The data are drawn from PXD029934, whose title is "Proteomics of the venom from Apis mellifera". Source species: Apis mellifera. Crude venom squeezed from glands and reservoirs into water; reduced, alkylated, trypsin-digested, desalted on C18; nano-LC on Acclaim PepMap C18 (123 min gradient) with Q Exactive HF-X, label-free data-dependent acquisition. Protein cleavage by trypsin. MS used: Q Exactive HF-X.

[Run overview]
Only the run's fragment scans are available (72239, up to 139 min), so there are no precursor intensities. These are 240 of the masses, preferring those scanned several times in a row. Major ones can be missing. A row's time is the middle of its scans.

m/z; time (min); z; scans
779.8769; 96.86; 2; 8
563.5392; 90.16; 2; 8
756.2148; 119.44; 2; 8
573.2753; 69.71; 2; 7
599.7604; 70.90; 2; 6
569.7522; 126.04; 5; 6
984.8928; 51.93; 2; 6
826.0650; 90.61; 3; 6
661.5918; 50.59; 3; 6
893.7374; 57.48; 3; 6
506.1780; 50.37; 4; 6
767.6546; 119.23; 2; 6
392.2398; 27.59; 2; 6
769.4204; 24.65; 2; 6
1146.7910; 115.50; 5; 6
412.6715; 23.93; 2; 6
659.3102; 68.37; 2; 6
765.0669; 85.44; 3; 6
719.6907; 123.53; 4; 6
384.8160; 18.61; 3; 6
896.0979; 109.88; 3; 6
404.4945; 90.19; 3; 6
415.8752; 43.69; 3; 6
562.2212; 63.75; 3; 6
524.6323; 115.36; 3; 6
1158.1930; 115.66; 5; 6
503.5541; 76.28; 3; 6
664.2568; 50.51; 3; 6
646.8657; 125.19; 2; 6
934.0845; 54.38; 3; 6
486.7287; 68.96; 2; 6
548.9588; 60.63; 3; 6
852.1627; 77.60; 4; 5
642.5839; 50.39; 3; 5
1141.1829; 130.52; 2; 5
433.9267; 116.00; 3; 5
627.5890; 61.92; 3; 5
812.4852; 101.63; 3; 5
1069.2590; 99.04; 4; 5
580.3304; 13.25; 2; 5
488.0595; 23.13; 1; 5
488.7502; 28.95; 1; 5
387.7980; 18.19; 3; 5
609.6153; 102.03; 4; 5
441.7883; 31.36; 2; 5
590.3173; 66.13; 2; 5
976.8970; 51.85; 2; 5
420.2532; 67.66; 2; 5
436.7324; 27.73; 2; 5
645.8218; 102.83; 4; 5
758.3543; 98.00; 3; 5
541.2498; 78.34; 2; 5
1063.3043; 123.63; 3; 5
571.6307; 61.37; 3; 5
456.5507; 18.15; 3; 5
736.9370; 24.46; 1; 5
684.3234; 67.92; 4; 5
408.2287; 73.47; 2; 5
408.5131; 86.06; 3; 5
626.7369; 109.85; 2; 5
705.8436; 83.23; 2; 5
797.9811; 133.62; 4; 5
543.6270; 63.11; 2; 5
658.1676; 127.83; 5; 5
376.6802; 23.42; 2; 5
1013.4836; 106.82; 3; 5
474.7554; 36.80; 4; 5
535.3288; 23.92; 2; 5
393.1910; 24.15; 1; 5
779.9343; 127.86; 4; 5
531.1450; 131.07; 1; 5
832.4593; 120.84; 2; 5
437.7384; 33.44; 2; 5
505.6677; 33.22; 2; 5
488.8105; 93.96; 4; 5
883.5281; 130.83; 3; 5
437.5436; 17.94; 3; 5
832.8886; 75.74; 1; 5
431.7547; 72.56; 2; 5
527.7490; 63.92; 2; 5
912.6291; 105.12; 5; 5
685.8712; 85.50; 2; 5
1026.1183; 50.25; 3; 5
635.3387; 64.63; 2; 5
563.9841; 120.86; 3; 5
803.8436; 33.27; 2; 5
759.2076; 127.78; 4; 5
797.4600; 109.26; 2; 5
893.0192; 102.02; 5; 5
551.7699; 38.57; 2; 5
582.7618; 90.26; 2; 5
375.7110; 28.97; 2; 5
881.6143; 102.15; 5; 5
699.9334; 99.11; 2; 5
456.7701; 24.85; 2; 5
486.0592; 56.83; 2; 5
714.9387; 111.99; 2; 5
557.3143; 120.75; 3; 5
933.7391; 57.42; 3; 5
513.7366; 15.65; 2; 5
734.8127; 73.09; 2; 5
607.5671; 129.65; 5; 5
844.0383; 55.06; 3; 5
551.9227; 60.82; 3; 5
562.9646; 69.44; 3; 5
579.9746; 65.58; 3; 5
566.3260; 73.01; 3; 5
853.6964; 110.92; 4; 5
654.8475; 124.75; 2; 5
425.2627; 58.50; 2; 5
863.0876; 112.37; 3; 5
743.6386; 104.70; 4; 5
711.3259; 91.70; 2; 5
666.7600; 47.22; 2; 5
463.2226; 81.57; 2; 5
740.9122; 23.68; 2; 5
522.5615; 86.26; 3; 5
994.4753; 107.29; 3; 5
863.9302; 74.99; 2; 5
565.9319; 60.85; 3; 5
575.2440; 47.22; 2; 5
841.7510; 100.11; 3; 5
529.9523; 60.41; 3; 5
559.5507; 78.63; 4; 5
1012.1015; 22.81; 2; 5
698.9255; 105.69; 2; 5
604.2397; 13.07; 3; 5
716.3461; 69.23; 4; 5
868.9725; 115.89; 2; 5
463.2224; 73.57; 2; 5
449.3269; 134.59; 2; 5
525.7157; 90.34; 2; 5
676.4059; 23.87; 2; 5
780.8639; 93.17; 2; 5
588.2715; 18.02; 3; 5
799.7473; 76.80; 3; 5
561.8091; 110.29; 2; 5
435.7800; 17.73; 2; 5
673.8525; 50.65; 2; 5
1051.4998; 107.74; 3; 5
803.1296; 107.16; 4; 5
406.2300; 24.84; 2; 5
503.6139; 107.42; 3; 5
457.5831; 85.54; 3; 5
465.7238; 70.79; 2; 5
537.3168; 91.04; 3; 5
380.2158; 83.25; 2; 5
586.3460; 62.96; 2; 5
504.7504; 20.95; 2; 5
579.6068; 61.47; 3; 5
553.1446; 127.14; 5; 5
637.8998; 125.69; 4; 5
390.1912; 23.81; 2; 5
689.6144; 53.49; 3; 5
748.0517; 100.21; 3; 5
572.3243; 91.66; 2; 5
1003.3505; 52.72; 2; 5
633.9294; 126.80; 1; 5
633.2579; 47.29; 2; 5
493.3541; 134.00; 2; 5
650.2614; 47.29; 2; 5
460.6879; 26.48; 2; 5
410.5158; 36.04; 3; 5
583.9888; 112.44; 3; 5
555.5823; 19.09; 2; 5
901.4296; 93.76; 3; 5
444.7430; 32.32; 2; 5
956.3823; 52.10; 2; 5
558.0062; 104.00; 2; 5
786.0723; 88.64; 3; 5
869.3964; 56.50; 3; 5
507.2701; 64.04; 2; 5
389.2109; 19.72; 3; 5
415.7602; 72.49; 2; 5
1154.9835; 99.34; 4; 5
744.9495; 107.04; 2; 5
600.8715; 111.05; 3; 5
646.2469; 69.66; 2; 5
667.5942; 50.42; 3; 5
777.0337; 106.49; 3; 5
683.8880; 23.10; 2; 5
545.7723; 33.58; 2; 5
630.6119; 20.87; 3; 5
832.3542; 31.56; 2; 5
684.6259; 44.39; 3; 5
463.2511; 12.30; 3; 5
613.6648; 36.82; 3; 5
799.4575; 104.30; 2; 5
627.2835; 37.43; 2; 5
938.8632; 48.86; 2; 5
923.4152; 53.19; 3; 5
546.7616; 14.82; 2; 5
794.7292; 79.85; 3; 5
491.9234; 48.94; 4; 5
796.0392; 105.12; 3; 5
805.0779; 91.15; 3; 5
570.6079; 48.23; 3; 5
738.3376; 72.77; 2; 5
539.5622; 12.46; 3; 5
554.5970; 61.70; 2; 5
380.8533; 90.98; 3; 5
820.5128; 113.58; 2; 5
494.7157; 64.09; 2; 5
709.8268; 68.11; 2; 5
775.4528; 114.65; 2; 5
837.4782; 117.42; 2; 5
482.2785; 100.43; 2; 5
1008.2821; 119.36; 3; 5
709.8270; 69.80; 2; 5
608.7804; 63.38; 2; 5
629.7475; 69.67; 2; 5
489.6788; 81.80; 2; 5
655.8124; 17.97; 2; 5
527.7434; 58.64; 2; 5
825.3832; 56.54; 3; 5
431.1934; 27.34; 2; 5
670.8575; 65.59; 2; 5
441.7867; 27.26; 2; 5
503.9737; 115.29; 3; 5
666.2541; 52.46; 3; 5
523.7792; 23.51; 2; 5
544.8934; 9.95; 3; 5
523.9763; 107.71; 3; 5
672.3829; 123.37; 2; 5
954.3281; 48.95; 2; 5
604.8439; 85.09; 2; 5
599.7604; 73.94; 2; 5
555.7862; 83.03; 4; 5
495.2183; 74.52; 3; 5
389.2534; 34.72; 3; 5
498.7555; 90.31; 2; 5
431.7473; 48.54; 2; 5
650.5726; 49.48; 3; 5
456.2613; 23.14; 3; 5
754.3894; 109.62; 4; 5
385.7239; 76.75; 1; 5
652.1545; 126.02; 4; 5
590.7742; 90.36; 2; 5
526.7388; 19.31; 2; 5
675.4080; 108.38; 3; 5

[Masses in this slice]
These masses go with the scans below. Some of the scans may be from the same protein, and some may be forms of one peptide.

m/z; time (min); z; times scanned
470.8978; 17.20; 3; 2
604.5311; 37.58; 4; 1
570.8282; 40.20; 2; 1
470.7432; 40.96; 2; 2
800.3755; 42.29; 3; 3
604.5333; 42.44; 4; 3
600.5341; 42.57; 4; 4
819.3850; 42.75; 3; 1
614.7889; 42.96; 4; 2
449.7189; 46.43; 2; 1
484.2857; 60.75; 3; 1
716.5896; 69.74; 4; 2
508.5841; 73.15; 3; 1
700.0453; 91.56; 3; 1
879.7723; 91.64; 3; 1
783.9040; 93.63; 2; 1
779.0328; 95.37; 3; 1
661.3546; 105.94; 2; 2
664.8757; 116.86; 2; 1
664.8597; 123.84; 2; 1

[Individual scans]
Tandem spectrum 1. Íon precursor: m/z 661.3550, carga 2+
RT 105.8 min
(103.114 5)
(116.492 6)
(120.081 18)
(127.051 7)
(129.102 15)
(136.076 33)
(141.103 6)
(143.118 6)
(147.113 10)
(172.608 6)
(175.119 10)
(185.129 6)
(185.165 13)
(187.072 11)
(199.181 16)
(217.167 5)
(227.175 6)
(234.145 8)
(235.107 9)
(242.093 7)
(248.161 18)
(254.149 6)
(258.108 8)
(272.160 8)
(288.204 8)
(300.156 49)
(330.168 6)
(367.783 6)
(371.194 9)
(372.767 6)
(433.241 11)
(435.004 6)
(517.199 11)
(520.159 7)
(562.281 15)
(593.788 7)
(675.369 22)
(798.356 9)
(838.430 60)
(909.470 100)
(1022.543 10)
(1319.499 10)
Match: ADLIAYIEQASK (prob. 99%)
What each peak is:
909.470: y8
838.430: y7
300.156: b3
136.076: immonium Y
675.369: y6
199.181: int. LI-CO
562.281: y5
129.102: y1-H2O
187.072: b2
433.241: y4
147.113: y1
1022.543: y9
235.107: int. AY
371.194: int. IEQ
258.108: int. EQ
234.145: y2
272.160: a3
227.175: int. LI
185.129: int. IA

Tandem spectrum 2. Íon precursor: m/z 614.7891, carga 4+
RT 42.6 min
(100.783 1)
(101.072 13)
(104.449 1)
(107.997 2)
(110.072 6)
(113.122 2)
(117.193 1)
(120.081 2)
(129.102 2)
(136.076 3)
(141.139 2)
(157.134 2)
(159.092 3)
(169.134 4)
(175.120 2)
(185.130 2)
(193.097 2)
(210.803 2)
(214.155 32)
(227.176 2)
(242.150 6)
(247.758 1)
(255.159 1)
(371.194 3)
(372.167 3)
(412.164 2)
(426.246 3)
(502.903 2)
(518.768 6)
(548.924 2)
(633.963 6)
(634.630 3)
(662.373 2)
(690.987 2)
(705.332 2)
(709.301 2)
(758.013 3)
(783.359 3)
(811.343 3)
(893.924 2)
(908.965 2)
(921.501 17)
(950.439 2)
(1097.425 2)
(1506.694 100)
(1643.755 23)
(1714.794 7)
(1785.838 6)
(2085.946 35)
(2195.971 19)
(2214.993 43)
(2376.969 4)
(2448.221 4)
Match: (+57.02)-ALEWNAAHPEEDDGGQPRPPGR (prob. 60%); else ALE(+57.02)WNAAHPEEDDGGQPRPPGR (prob. 5%); else anything else (prob. 35%)
The doubt is over which residue is modified.
What each peak is for the first candidate:
1506.694: y14
2214.993: y20
2085.946: y19
214.155: a2
1643.755: y15
921.501: y9
101.072: a1
1714.794: y16
110.072: immonium H
1785.838: y17
518.768: y10++
633.963: y18+++
242.150: b2
426.246: y4
372.167: int. WNA
371.194: b3
159.092: immonium W
662.373: y6-NH3
705.332: y13++
175.120: y1
502.903: y14+++

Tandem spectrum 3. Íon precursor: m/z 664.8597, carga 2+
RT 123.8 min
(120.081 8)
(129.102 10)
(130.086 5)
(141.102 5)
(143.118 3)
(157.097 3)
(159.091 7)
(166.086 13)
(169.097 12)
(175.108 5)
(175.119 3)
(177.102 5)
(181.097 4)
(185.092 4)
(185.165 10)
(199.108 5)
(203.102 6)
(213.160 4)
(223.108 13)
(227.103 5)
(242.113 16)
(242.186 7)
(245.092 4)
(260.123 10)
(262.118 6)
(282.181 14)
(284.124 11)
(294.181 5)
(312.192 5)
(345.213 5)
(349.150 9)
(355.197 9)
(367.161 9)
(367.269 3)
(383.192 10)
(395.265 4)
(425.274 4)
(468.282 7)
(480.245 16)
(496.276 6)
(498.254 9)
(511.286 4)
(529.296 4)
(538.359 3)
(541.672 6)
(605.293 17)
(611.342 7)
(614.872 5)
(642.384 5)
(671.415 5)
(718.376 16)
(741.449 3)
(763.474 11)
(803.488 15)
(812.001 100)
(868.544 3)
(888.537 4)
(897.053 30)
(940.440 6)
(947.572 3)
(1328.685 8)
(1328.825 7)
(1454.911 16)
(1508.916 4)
Match: DAPTLILPEGVGF (prob. 99%)
What each peak is:
605.293: y6
718.376: y7
480.245: b5-H2O
223.108: y2
166.086: y1
284.124: b3
383.192: int. PEGV
367.161: b4-H2O
498.254: b5
120.081: immonium F
611.342: b6
294.181: int. PTL-H2O
312.192: int. PTL
425.274: int. PTLI
538.359: int. PTLIL

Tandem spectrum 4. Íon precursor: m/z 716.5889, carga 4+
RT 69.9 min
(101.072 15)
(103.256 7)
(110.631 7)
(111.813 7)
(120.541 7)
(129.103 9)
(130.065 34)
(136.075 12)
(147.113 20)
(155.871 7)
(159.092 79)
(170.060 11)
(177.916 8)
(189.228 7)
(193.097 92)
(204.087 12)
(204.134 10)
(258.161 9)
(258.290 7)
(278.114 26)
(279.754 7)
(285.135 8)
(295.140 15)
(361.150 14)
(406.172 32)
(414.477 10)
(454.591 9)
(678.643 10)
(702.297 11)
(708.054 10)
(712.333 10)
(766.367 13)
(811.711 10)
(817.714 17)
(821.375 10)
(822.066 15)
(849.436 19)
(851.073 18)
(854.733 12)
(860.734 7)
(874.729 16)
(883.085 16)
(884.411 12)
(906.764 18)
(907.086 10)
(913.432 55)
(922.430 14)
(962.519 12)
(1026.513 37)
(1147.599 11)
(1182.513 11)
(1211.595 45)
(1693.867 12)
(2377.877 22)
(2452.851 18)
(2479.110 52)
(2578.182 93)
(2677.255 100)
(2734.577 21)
Match: not identified

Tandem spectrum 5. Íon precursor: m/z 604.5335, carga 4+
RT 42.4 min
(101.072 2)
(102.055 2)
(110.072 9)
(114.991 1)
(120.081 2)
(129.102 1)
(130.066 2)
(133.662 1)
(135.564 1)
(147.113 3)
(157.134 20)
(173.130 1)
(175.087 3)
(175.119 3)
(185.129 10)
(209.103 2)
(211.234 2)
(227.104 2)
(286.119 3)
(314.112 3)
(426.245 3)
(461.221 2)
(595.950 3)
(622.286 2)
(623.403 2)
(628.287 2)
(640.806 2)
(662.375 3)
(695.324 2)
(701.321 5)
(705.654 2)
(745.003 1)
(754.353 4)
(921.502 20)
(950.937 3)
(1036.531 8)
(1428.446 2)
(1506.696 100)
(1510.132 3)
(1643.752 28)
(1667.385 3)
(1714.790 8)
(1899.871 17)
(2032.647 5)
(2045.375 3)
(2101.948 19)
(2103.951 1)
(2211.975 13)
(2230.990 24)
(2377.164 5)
Match: ALEW(+15.99)NAAHPEEDDGGQPRPPGR (prob. 85%); else anything else (prob. 15%)
What each peak is:
1506.696: y14
1643.752: y15
2230.990: y20
921.502: y9
157.134: a2
2101.948: y19
1899.871: y18
185.129: b2
110.072: immonium H
1714.790: y16
1036.531: y10
701.321: b6
754.353: b7-H2O
662.375: y6-NH3
595.950: y17+++
426.245: y4
175.119: y1
209.103: int. AH
101.072: immonium Q
640.806: y12++
102.055: immonium E
227.104: int. PE

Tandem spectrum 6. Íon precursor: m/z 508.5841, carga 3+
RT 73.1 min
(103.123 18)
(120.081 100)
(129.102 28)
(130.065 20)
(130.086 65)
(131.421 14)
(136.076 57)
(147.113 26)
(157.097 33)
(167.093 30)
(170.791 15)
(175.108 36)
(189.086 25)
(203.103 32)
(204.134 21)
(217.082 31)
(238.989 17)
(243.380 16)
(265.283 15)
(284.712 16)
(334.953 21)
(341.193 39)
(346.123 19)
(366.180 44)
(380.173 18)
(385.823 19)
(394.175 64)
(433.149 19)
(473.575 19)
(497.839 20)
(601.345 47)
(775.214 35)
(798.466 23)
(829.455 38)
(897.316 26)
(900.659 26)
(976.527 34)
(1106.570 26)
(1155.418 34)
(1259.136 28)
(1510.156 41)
Match: TTSEEFDLFLH(+57.02)K (prob. 75%); else anything else (prob. 25%)
What each peak is:
120.081: immonium F
130.086: y1-NH3
601.345: y4
341.193: y2
829.455: y6
175.108: a2
976.527: y7
203.103: b2
129.102: y1-H2O
147.113: y1
346.123: int. SEE

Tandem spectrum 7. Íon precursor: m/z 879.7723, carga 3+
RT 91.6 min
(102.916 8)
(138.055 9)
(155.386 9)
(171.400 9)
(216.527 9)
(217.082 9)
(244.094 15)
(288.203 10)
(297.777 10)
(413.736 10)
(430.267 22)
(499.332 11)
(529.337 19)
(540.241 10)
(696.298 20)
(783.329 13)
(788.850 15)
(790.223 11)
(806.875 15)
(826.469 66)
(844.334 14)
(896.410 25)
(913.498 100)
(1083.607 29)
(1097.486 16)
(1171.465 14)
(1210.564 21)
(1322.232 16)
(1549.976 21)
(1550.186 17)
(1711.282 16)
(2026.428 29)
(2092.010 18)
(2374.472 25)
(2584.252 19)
Match: HSNIEDSINSLTDQGISPAEVSPVK (prob. 90%)
What each peak is:
913.498: y9
826.469: y8
1083.607: y11
896.410: b8
430.267: y4
1210.564: b11
696.298: b6
529.337: y5
1097.486: b10
244.094: int. DQ
783.329: b7
540.241: b10-H2O++
413.736: y8++
217.082: int. TD

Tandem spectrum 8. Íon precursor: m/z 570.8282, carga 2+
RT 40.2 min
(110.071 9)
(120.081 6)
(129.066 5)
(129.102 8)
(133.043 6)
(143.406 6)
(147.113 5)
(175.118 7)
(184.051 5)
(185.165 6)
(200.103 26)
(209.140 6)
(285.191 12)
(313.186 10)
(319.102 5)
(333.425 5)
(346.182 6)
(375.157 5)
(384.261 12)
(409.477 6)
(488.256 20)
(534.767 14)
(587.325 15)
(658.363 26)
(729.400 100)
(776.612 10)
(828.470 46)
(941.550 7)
Match: GAALVAAVAAGNR (prob. 99%)
What each peak is:
729.400: y8
828.470: y9
658.363: y7
200.103: b3
488.256: y5
587.325: y6
285.191: a4
313.186: b4
941.550: y10
175.118: y1
346.182: y3
129.066: b2

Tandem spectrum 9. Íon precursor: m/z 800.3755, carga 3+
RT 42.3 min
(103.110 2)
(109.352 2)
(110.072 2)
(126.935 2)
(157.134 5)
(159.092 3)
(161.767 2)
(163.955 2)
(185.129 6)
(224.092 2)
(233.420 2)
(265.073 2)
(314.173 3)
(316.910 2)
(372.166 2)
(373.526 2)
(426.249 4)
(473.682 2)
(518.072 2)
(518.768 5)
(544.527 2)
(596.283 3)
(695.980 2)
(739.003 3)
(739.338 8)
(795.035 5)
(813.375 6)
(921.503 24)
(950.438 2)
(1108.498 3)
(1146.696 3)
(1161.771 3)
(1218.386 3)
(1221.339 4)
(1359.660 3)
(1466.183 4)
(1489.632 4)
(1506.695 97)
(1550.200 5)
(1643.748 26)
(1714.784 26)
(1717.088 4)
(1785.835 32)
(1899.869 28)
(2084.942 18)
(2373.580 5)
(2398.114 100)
Relative to scan 5, the neutral mass is about 16.00 Da lighter. Shared peaks include scan 5's b2, y4, y9, y14, y15, y16 and y18.
Match: ALEWNAAHPEEDDGGQPRPPGR (prob. 90%)
What each peak is:
1506.695: y14
1785.835: y17
1899.869: y18
1643.748: y15
1714.784: y16
921.503: y9
739.338: b7-NH3
185.129: b2
813.375: y15-H2O++
518.768: y10++
157.134: a2
426.249: y4
159.092: immonium W
314.173: b3
596.283: b5-H2O
739.003: y20+++
372.166: int. WNA
110.072: immonium H
950.438: y18++

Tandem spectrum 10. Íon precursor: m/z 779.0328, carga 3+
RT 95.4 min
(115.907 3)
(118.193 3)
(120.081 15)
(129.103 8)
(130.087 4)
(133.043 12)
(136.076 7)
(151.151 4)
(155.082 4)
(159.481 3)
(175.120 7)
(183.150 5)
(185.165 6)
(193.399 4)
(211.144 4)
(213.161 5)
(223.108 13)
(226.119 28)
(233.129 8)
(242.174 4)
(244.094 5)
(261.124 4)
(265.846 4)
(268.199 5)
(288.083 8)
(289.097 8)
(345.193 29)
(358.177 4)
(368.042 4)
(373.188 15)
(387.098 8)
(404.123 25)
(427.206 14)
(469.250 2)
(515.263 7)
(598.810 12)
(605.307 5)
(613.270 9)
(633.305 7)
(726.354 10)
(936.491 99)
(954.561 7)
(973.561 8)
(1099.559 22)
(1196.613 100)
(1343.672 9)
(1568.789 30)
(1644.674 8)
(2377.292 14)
Match: SYC(+57.02)QDIPGAFPYPIIADHDR (prob. 90%)
What each peak is:
1196.613: y10
936.491: y8
1568.789: y14
226.119: int. PGA
404.123: int. C(+57.02)QD
1099.559: y9
120.081: immonium F
373.188: int. PGAF
427.206: y3
223.108: a2
133.043: immonium C(cam)
598.810: y10++
726.354: y6
1343.672: y11
613.270: y5
289.097: int. C(+57.02)Q
233.129: int. PY-CO
633.305: int. PGAFPY
175.120: y1
136.076: immonium Y
183.150: int. IP-CO
244.094: int. QD
358.177: int. PYP
211.144: int. IP
261.124: int. PY
155.082: int. PG

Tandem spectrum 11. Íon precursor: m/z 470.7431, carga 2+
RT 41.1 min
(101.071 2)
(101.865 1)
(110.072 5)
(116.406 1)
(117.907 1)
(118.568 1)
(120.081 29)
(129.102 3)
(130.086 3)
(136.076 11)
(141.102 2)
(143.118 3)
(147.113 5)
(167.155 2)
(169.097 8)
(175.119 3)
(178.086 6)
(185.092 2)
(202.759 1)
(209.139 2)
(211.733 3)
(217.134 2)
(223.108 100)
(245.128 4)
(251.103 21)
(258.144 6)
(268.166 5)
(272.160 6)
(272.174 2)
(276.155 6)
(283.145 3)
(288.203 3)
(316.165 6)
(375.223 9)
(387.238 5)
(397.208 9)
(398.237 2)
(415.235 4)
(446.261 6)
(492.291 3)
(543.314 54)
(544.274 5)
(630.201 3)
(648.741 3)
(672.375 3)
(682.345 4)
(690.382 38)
Match: SYFPAVEK (prob. 95%)
What each peak is:
223.108: a2
543.314: y5
690.382: y6
120.081: immonium F
251.103: b2
136.076: immonium Y
397.208: int. PAVE
375.223: y3
169.097: int. PA
446.261: y4
276.155: y2
258.144: y2-H2O
316.165: int. FPA
272.160: y5++
268.166: int. PAV
147.113: y1
245.128: int. FP
415.235: int. FPAV
130.086: y1-NH3
672.375: y6-H2O
129.102: y1-H2O
217.134: int. FP-CO
141.102: int. PA-CO

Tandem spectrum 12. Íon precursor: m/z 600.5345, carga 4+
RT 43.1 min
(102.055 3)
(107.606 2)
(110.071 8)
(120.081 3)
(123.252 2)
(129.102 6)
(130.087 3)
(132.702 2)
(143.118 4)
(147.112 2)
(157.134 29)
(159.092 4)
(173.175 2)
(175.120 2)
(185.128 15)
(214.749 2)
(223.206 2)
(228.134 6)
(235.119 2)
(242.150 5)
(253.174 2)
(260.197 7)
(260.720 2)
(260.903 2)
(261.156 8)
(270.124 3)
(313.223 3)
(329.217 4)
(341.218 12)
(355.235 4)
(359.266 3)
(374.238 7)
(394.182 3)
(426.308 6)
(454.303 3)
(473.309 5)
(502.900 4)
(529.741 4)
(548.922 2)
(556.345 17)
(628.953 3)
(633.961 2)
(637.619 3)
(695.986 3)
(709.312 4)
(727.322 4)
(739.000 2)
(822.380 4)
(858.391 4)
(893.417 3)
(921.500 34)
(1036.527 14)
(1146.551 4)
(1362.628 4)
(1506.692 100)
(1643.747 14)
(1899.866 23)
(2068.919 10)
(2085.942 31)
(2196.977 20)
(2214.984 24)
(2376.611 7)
Same neutral mass as scan 9, at another charge. Shared peaks include that scan's b2, y9, y14, y15, y18 and y20+++.
Match: ALEWNAAHPEEDDGGQPRPPGR (prob. 90%)
What each peak is:
1506.692: y14
921.500: y9
2085.942: y19
157.134: a2
2214.984: y20
1899.866: y18
2196.977: y20-H2O
185.128: b2
1036.527: y10
1643.747: y15
2068.919: y19-NH3
110.071: immonium H
502.900: y14+++
159.092: immonium W
822.380: y15++
893.417: b8
695.986: y19+++
102.055: immonium E
394.182: int. NAAH
235.119: int. HP
633.961: y18+++
175.120: y1
739.000: y20+++

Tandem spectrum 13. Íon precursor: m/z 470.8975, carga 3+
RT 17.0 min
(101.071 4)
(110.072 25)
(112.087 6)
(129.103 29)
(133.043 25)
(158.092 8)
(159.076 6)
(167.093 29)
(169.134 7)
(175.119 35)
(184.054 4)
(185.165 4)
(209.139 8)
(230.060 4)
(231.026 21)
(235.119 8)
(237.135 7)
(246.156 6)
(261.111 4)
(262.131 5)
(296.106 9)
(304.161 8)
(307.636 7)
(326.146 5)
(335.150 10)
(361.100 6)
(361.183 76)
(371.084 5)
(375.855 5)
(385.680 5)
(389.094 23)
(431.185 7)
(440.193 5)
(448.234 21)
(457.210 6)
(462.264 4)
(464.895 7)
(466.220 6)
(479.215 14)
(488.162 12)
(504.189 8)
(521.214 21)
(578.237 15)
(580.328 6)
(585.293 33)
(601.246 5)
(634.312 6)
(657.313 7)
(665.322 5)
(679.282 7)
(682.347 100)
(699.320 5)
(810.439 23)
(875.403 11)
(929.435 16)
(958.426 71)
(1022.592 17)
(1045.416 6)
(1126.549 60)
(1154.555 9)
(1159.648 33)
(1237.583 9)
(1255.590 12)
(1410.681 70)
Match: no peptide assigned

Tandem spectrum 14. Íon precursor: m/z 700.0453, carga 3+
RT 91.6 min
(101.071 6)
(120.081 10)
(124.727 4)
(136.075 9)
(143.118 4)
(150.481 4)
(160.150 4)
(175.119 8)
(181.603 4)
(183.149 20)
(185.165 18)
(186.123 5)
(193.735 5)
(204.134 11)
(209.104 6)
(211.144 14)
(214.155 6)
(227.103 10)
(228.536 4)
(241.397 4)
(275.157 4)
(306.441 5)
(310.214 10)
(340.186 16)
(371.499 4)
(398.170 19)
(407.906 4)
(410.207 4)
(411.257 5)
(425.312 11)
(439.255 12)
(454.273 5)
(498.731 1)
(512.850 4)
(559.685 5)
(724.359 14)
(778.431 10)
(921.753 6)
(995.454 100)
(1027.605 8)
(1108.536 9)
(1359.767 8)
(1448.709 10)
Match: IVPIVEPEILPDGDHDLAR (prob. 85%); else anything else (prob. 15%)
What each peak is:
995.454: y9
185.165: a2
340.186: int. PEI
724.359: y13++
439.255: int. PIVE
310.214: b3
1108.536: y10
175.119: y1

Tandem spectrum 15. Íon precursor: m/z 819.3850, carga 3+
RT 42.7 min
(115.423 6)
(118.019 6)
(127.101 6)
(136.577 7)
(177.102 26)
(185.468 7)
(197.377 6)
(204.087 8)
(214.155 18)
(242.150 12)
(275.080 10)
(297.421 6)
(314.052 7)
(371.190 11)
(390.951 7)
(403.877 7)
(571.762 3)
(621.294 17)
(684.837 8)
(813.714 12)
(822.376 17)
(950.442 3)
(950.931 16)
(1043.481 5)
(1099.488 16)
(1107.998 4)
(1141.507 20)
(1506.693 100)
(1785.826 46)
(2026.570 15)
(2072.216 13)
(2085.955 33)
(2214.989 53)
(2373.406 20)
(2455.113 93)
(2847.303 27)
Match: (+57.02)-ALEWNAAHPEEDDGGQPRPPGR (prob. 35%); else anything else (prob. 65%)
What each peak is:
1506.693: y14
2214.989: y20
1785.826: y17
2085.955: y19
1141.507: b21++
214.155: a2
822.376: y15++
1099.488: y20-NH3++
242.150: b2
813.714: p-NH3+++
371.190: b3
1043.481: y19++
1107.998: y20++
950.442: b8

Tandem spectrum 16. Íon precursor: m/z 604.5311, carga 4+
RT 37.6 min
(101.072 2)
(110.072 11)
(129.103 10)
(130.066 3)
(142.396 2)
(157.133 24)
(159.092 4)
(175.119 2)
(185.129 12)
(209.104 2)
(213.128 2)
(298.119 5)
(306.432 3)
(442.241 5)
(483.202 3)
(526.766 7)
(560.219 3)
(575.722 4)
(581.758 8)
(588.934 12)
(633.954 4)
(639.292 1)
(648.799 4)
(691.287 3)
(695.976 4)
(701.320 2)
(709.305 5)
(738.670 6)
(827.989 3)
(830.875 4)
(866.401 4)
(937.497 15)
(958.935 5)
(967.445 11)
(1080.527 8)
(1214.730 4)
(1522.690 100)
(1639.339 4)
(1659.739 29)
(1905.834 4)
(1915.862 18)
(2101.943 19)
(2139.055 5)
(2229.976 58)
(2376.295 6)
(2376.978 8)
Match: ALEWNAAHPEEDDGGQPRPP(+15.99)GR (prob. 35%); else anything else (prob. 65%)
What each peak is:
1522.690: y14
1659.739: y15
157.133: a2
2101.943: y19
1915.862: y18
937.497: y9
185.129: b2
110.072: immonium H
526.766: y10++
442.241: y4
159.092: immonium W
648.799: y12++
175.119: y1
209.104: int. AH
101.072: immonium Q
701.320: y19+++
639.292: y18+++

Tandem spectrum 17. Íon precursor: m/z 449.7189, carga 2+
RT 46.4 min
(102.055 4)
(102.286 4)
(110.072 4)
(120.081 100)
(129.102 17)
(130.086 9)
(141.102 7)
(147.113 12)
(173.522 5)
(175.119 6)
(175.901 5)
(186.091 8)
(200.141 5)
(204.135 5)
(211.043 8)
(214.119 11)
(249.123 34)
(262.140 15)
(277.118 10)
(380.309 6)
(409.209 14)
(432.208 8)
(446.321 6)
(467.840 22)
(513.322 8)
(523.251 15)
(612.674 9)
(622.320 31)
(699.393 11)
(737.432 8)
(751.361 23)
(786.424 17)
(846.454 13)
Match: FEVNFDK (prob. 99%)
What each peak is:
120.081: immonium F
249.123: a2
622.320: y5
751.361: y6
129.102: y1-H2O
523.251: y4
262.140: y2
409.209: y3
147.113: y1
214.119: int. VN
277.118: b2
130.086: y1-NH3
102.055: immonium E

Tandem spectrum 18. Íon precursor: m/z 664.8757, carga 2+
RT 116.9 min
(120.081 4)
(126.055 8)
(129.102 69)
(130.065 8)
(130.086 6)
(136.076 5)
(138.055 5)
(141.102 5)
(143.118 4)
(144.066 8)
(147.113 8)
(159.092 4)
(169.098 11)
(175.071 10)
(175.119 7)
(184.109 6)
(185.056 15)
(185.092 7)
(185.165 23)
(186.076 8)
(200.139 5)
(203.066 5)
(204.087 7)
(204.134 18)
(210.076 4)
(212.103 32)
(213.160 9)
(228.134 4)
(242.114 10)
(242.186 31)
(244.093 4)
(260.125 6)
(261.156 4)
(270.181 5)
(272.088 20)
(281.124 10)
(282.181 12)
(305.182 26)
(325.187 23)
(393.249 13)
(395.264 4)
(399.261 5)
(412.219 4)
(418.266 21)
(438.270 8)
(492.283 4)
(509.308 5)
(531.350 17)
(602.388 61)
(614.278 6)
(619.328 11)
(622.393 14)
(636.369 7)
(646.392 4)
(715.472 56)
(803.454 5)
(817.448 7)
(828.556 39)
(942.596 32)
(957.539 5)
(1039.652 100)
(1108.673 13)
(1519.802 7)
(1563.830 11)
Match: DSSPNLIAILTGK (prob. 99%)
What each peak is:
1039.652: y10
129.102: y1-H2O
602.388: y6
715.472: y7
828.556: y8
942.596: y9
212.103: int. PN
305.182: y3
325.187: int. PNL
418.266: y4
272.088: b3-H2O
204.134: y2
531.350: y5
185.056: b2-H2O
622.393: int. PNLIAI
1108.673: y11-H2O
175.071: a2
438.270: int. PNLI
147.113: y1
185.092: int. SP
184.109: int. PN-CO
130.086: y1-NH3
614.278: b6
203.066: b2
399.261: int. AILT
509.308: int. PNLIA
200.139: int. NL-CO
412.219: int. SPNL
228.134: int. NL

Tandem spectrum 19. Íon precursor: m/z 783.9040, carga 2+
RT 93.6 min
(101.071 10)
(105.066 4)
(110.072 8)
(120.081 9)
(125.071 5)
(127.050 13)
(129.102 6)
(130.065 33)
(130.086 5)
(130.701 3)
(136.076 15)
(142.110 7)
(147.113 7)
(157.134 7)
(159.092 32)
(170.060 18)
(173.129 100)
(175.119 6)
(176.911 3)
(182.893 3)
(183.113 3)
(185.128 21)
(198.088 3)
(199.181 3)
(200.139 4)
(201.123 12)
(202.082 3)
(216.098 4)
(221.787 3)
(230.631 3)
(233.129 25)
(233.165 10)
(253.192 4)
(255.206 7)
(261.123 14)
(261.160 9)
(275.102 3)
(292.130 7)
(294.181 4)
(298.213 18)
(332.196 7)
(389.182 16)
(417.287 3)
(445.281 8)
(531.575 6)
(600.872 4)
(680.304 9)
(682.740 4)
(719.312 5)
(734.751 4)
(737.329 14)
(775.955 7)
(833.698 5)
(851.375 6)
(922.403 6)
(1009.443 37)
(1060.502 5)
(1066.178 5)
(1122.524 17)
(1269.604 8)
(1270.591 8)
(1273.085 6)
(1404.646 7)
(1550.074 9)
Match: IALFISANGPEC(+57.02)FK (prob. 99%)
What each peak is:
1009.443: y9
185.128: b2
298.213: b3
1122.524: y10
737.329: y6
680.304: y5
120.081: immonium F
1269.604: y11
445.281: b4
332.196: int. ALF
147.113: y1
157.134: a2
851.375: y7
922.403: y8
129.102: y1-H2O
130.086: y1-NH3
719.312: y6-H2O
294.181: y2
417.287: a4

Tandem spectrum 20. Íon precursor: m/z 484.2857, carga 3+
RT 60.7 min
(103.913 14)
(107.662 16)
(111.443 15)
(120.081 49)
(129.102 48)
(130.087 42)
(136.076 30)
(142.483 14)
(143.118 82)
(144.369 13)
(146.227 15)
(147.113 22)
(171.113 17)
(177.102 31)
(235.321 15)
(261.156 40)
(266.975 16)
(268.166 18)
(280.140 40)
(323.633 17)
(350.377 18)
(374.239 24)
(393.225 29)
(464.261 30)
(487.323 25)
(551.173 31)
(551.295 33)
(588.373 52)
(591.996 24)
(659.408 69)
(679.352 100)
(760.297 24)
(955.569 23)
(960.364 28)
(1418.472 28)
Match: AAHLASAGIATLLNK (prob. 99%)
What each peak is:
679.352: b8
143.118: int. GI-CO
659.408: y6
588.373: y5
129.102: y1-H2O
130.087: y1-NH3
280.140: b3
261.156: y2
551.295: b6
464.261: b5
393.225: b4
487.323: y4
374.239: y3
147.113: y1
171.113: int. GI

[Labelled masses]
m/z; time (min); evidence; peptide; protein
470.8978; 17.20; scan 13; unknown; -
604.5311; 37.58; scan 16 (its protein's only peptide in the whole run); ALEWNAAHPEEDDGGQPRPP(+15.99)GR (only a guess); Cuticular protein 14 precursor (A0A7M6UGS0), if the peptide is right (rests on one peptide)
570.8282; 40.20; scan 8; GAALVAAVAAGNR; Phosphotransferase (A0A7M7LLV0)
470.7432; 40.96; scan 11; SYFPAVEK; Uncharacterized protein LOC725661 (A0A7M7G858)
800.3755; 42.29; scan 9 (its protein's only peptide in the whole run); ALEWNAAHPEEDDGGQPRPPGR; Cuticular protein 14 precursor (A0A7M6UGS0) (rests on one peptide)
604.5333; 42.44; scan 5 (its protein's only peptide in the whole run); ALEW(+15.99)NAAHPEEDDGGQPRPPGR; Cuticular protein 14 precursor (A0A7M6UGS0) (rests on one peptide)
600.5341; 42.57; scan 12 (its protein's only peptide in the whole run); ALEWNAAHPEEDDGGQPRPPGR; Cuticular protein 14 precursor (A0A7M6UGS0) (rests on one peptide)
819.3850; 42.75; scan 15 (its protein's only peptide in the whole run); (+57.02)-ALEWNAAHPEEDDGGQPRPPGR (only a guess); Cuticular protein 14 precursor (A0A7M6UGS0), if the peptide is right (rests on one peptide)
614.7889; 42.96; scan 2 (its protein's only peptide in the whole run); (+57.02)-ALEWNAAHPEEDDGGQPRPPGR (uncertain); Cuticular protein 14 precursor (A0A7M6UGS0), if the peptide is right (rests on one peptide)
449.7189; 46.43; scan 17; FEVNFDK; Endoplasmic reticulum lectin 1 (A0A7M7R4S7)
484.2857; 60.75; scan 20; AAHLASAGIATLLNK; Phosphotransferase (A0A7M7LLV0)
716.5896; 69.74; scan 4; unknown; -
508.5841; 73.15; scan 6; TTSEEFDLFLH(+57.02)K (uncertain); Uncharacterized protein LOC725661 (A0A7M7G858), if the peptide is right
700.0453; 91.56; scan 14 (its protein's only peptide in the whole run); IVPIVEPEILPDGDHDLAR; Fructose-bisphosphate aldolase (A0A7M7R9E8) (rests on one peptide)
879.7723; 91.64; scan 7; HSNIEDSINSLTDQGISPAEVSPVK; Endoplasmic reticulum lectin 1 (A0A7M7R4S7)
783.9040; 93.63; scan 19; IALFISANGPEC(+57.02)FK; LOW QUALITY PROTEIN: interferon-related developmental regulator 1-like (A0A7M7IGH2)
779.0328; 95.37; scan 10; SYC(+57.02)QDIPGAFPYPIIADHDR; 1-Cys peroxiredoxin (A0A7M6UVD3)
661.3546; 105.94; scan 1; ADLIAYIEQASK; cytC
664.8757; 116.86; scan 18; DSSPNLIAILTGK; Uncharacterized protein LOC725661 (A0A7M7G858)
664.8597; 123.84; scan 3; DAPTLILPEGVGF; peptidylglycine monooxygenase (A0A7M7R8U4)

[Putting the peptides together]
- Scans 7 and 17: 2 peptides of Endoplasmic reticulum lectin 1 (LOC411006, A0A7M7R4S7). These scans cover residues 315-339 and 484-490 of its 511 residues.
- Scans 8 and 20: 2 peptides of Phosphotransferase (LOC551005, A0A7M7LLV0). These scans cover residues 406-420 and 469-481 of its 481 residues.
- Scans 11 and 18: 2 peptides of Uncharacterized protein LOC725661 (LOC725661, A0A7M7G858). These scans cover residues 101-108 and 155-167 of its 390 residues. Scan 6 may belong here too.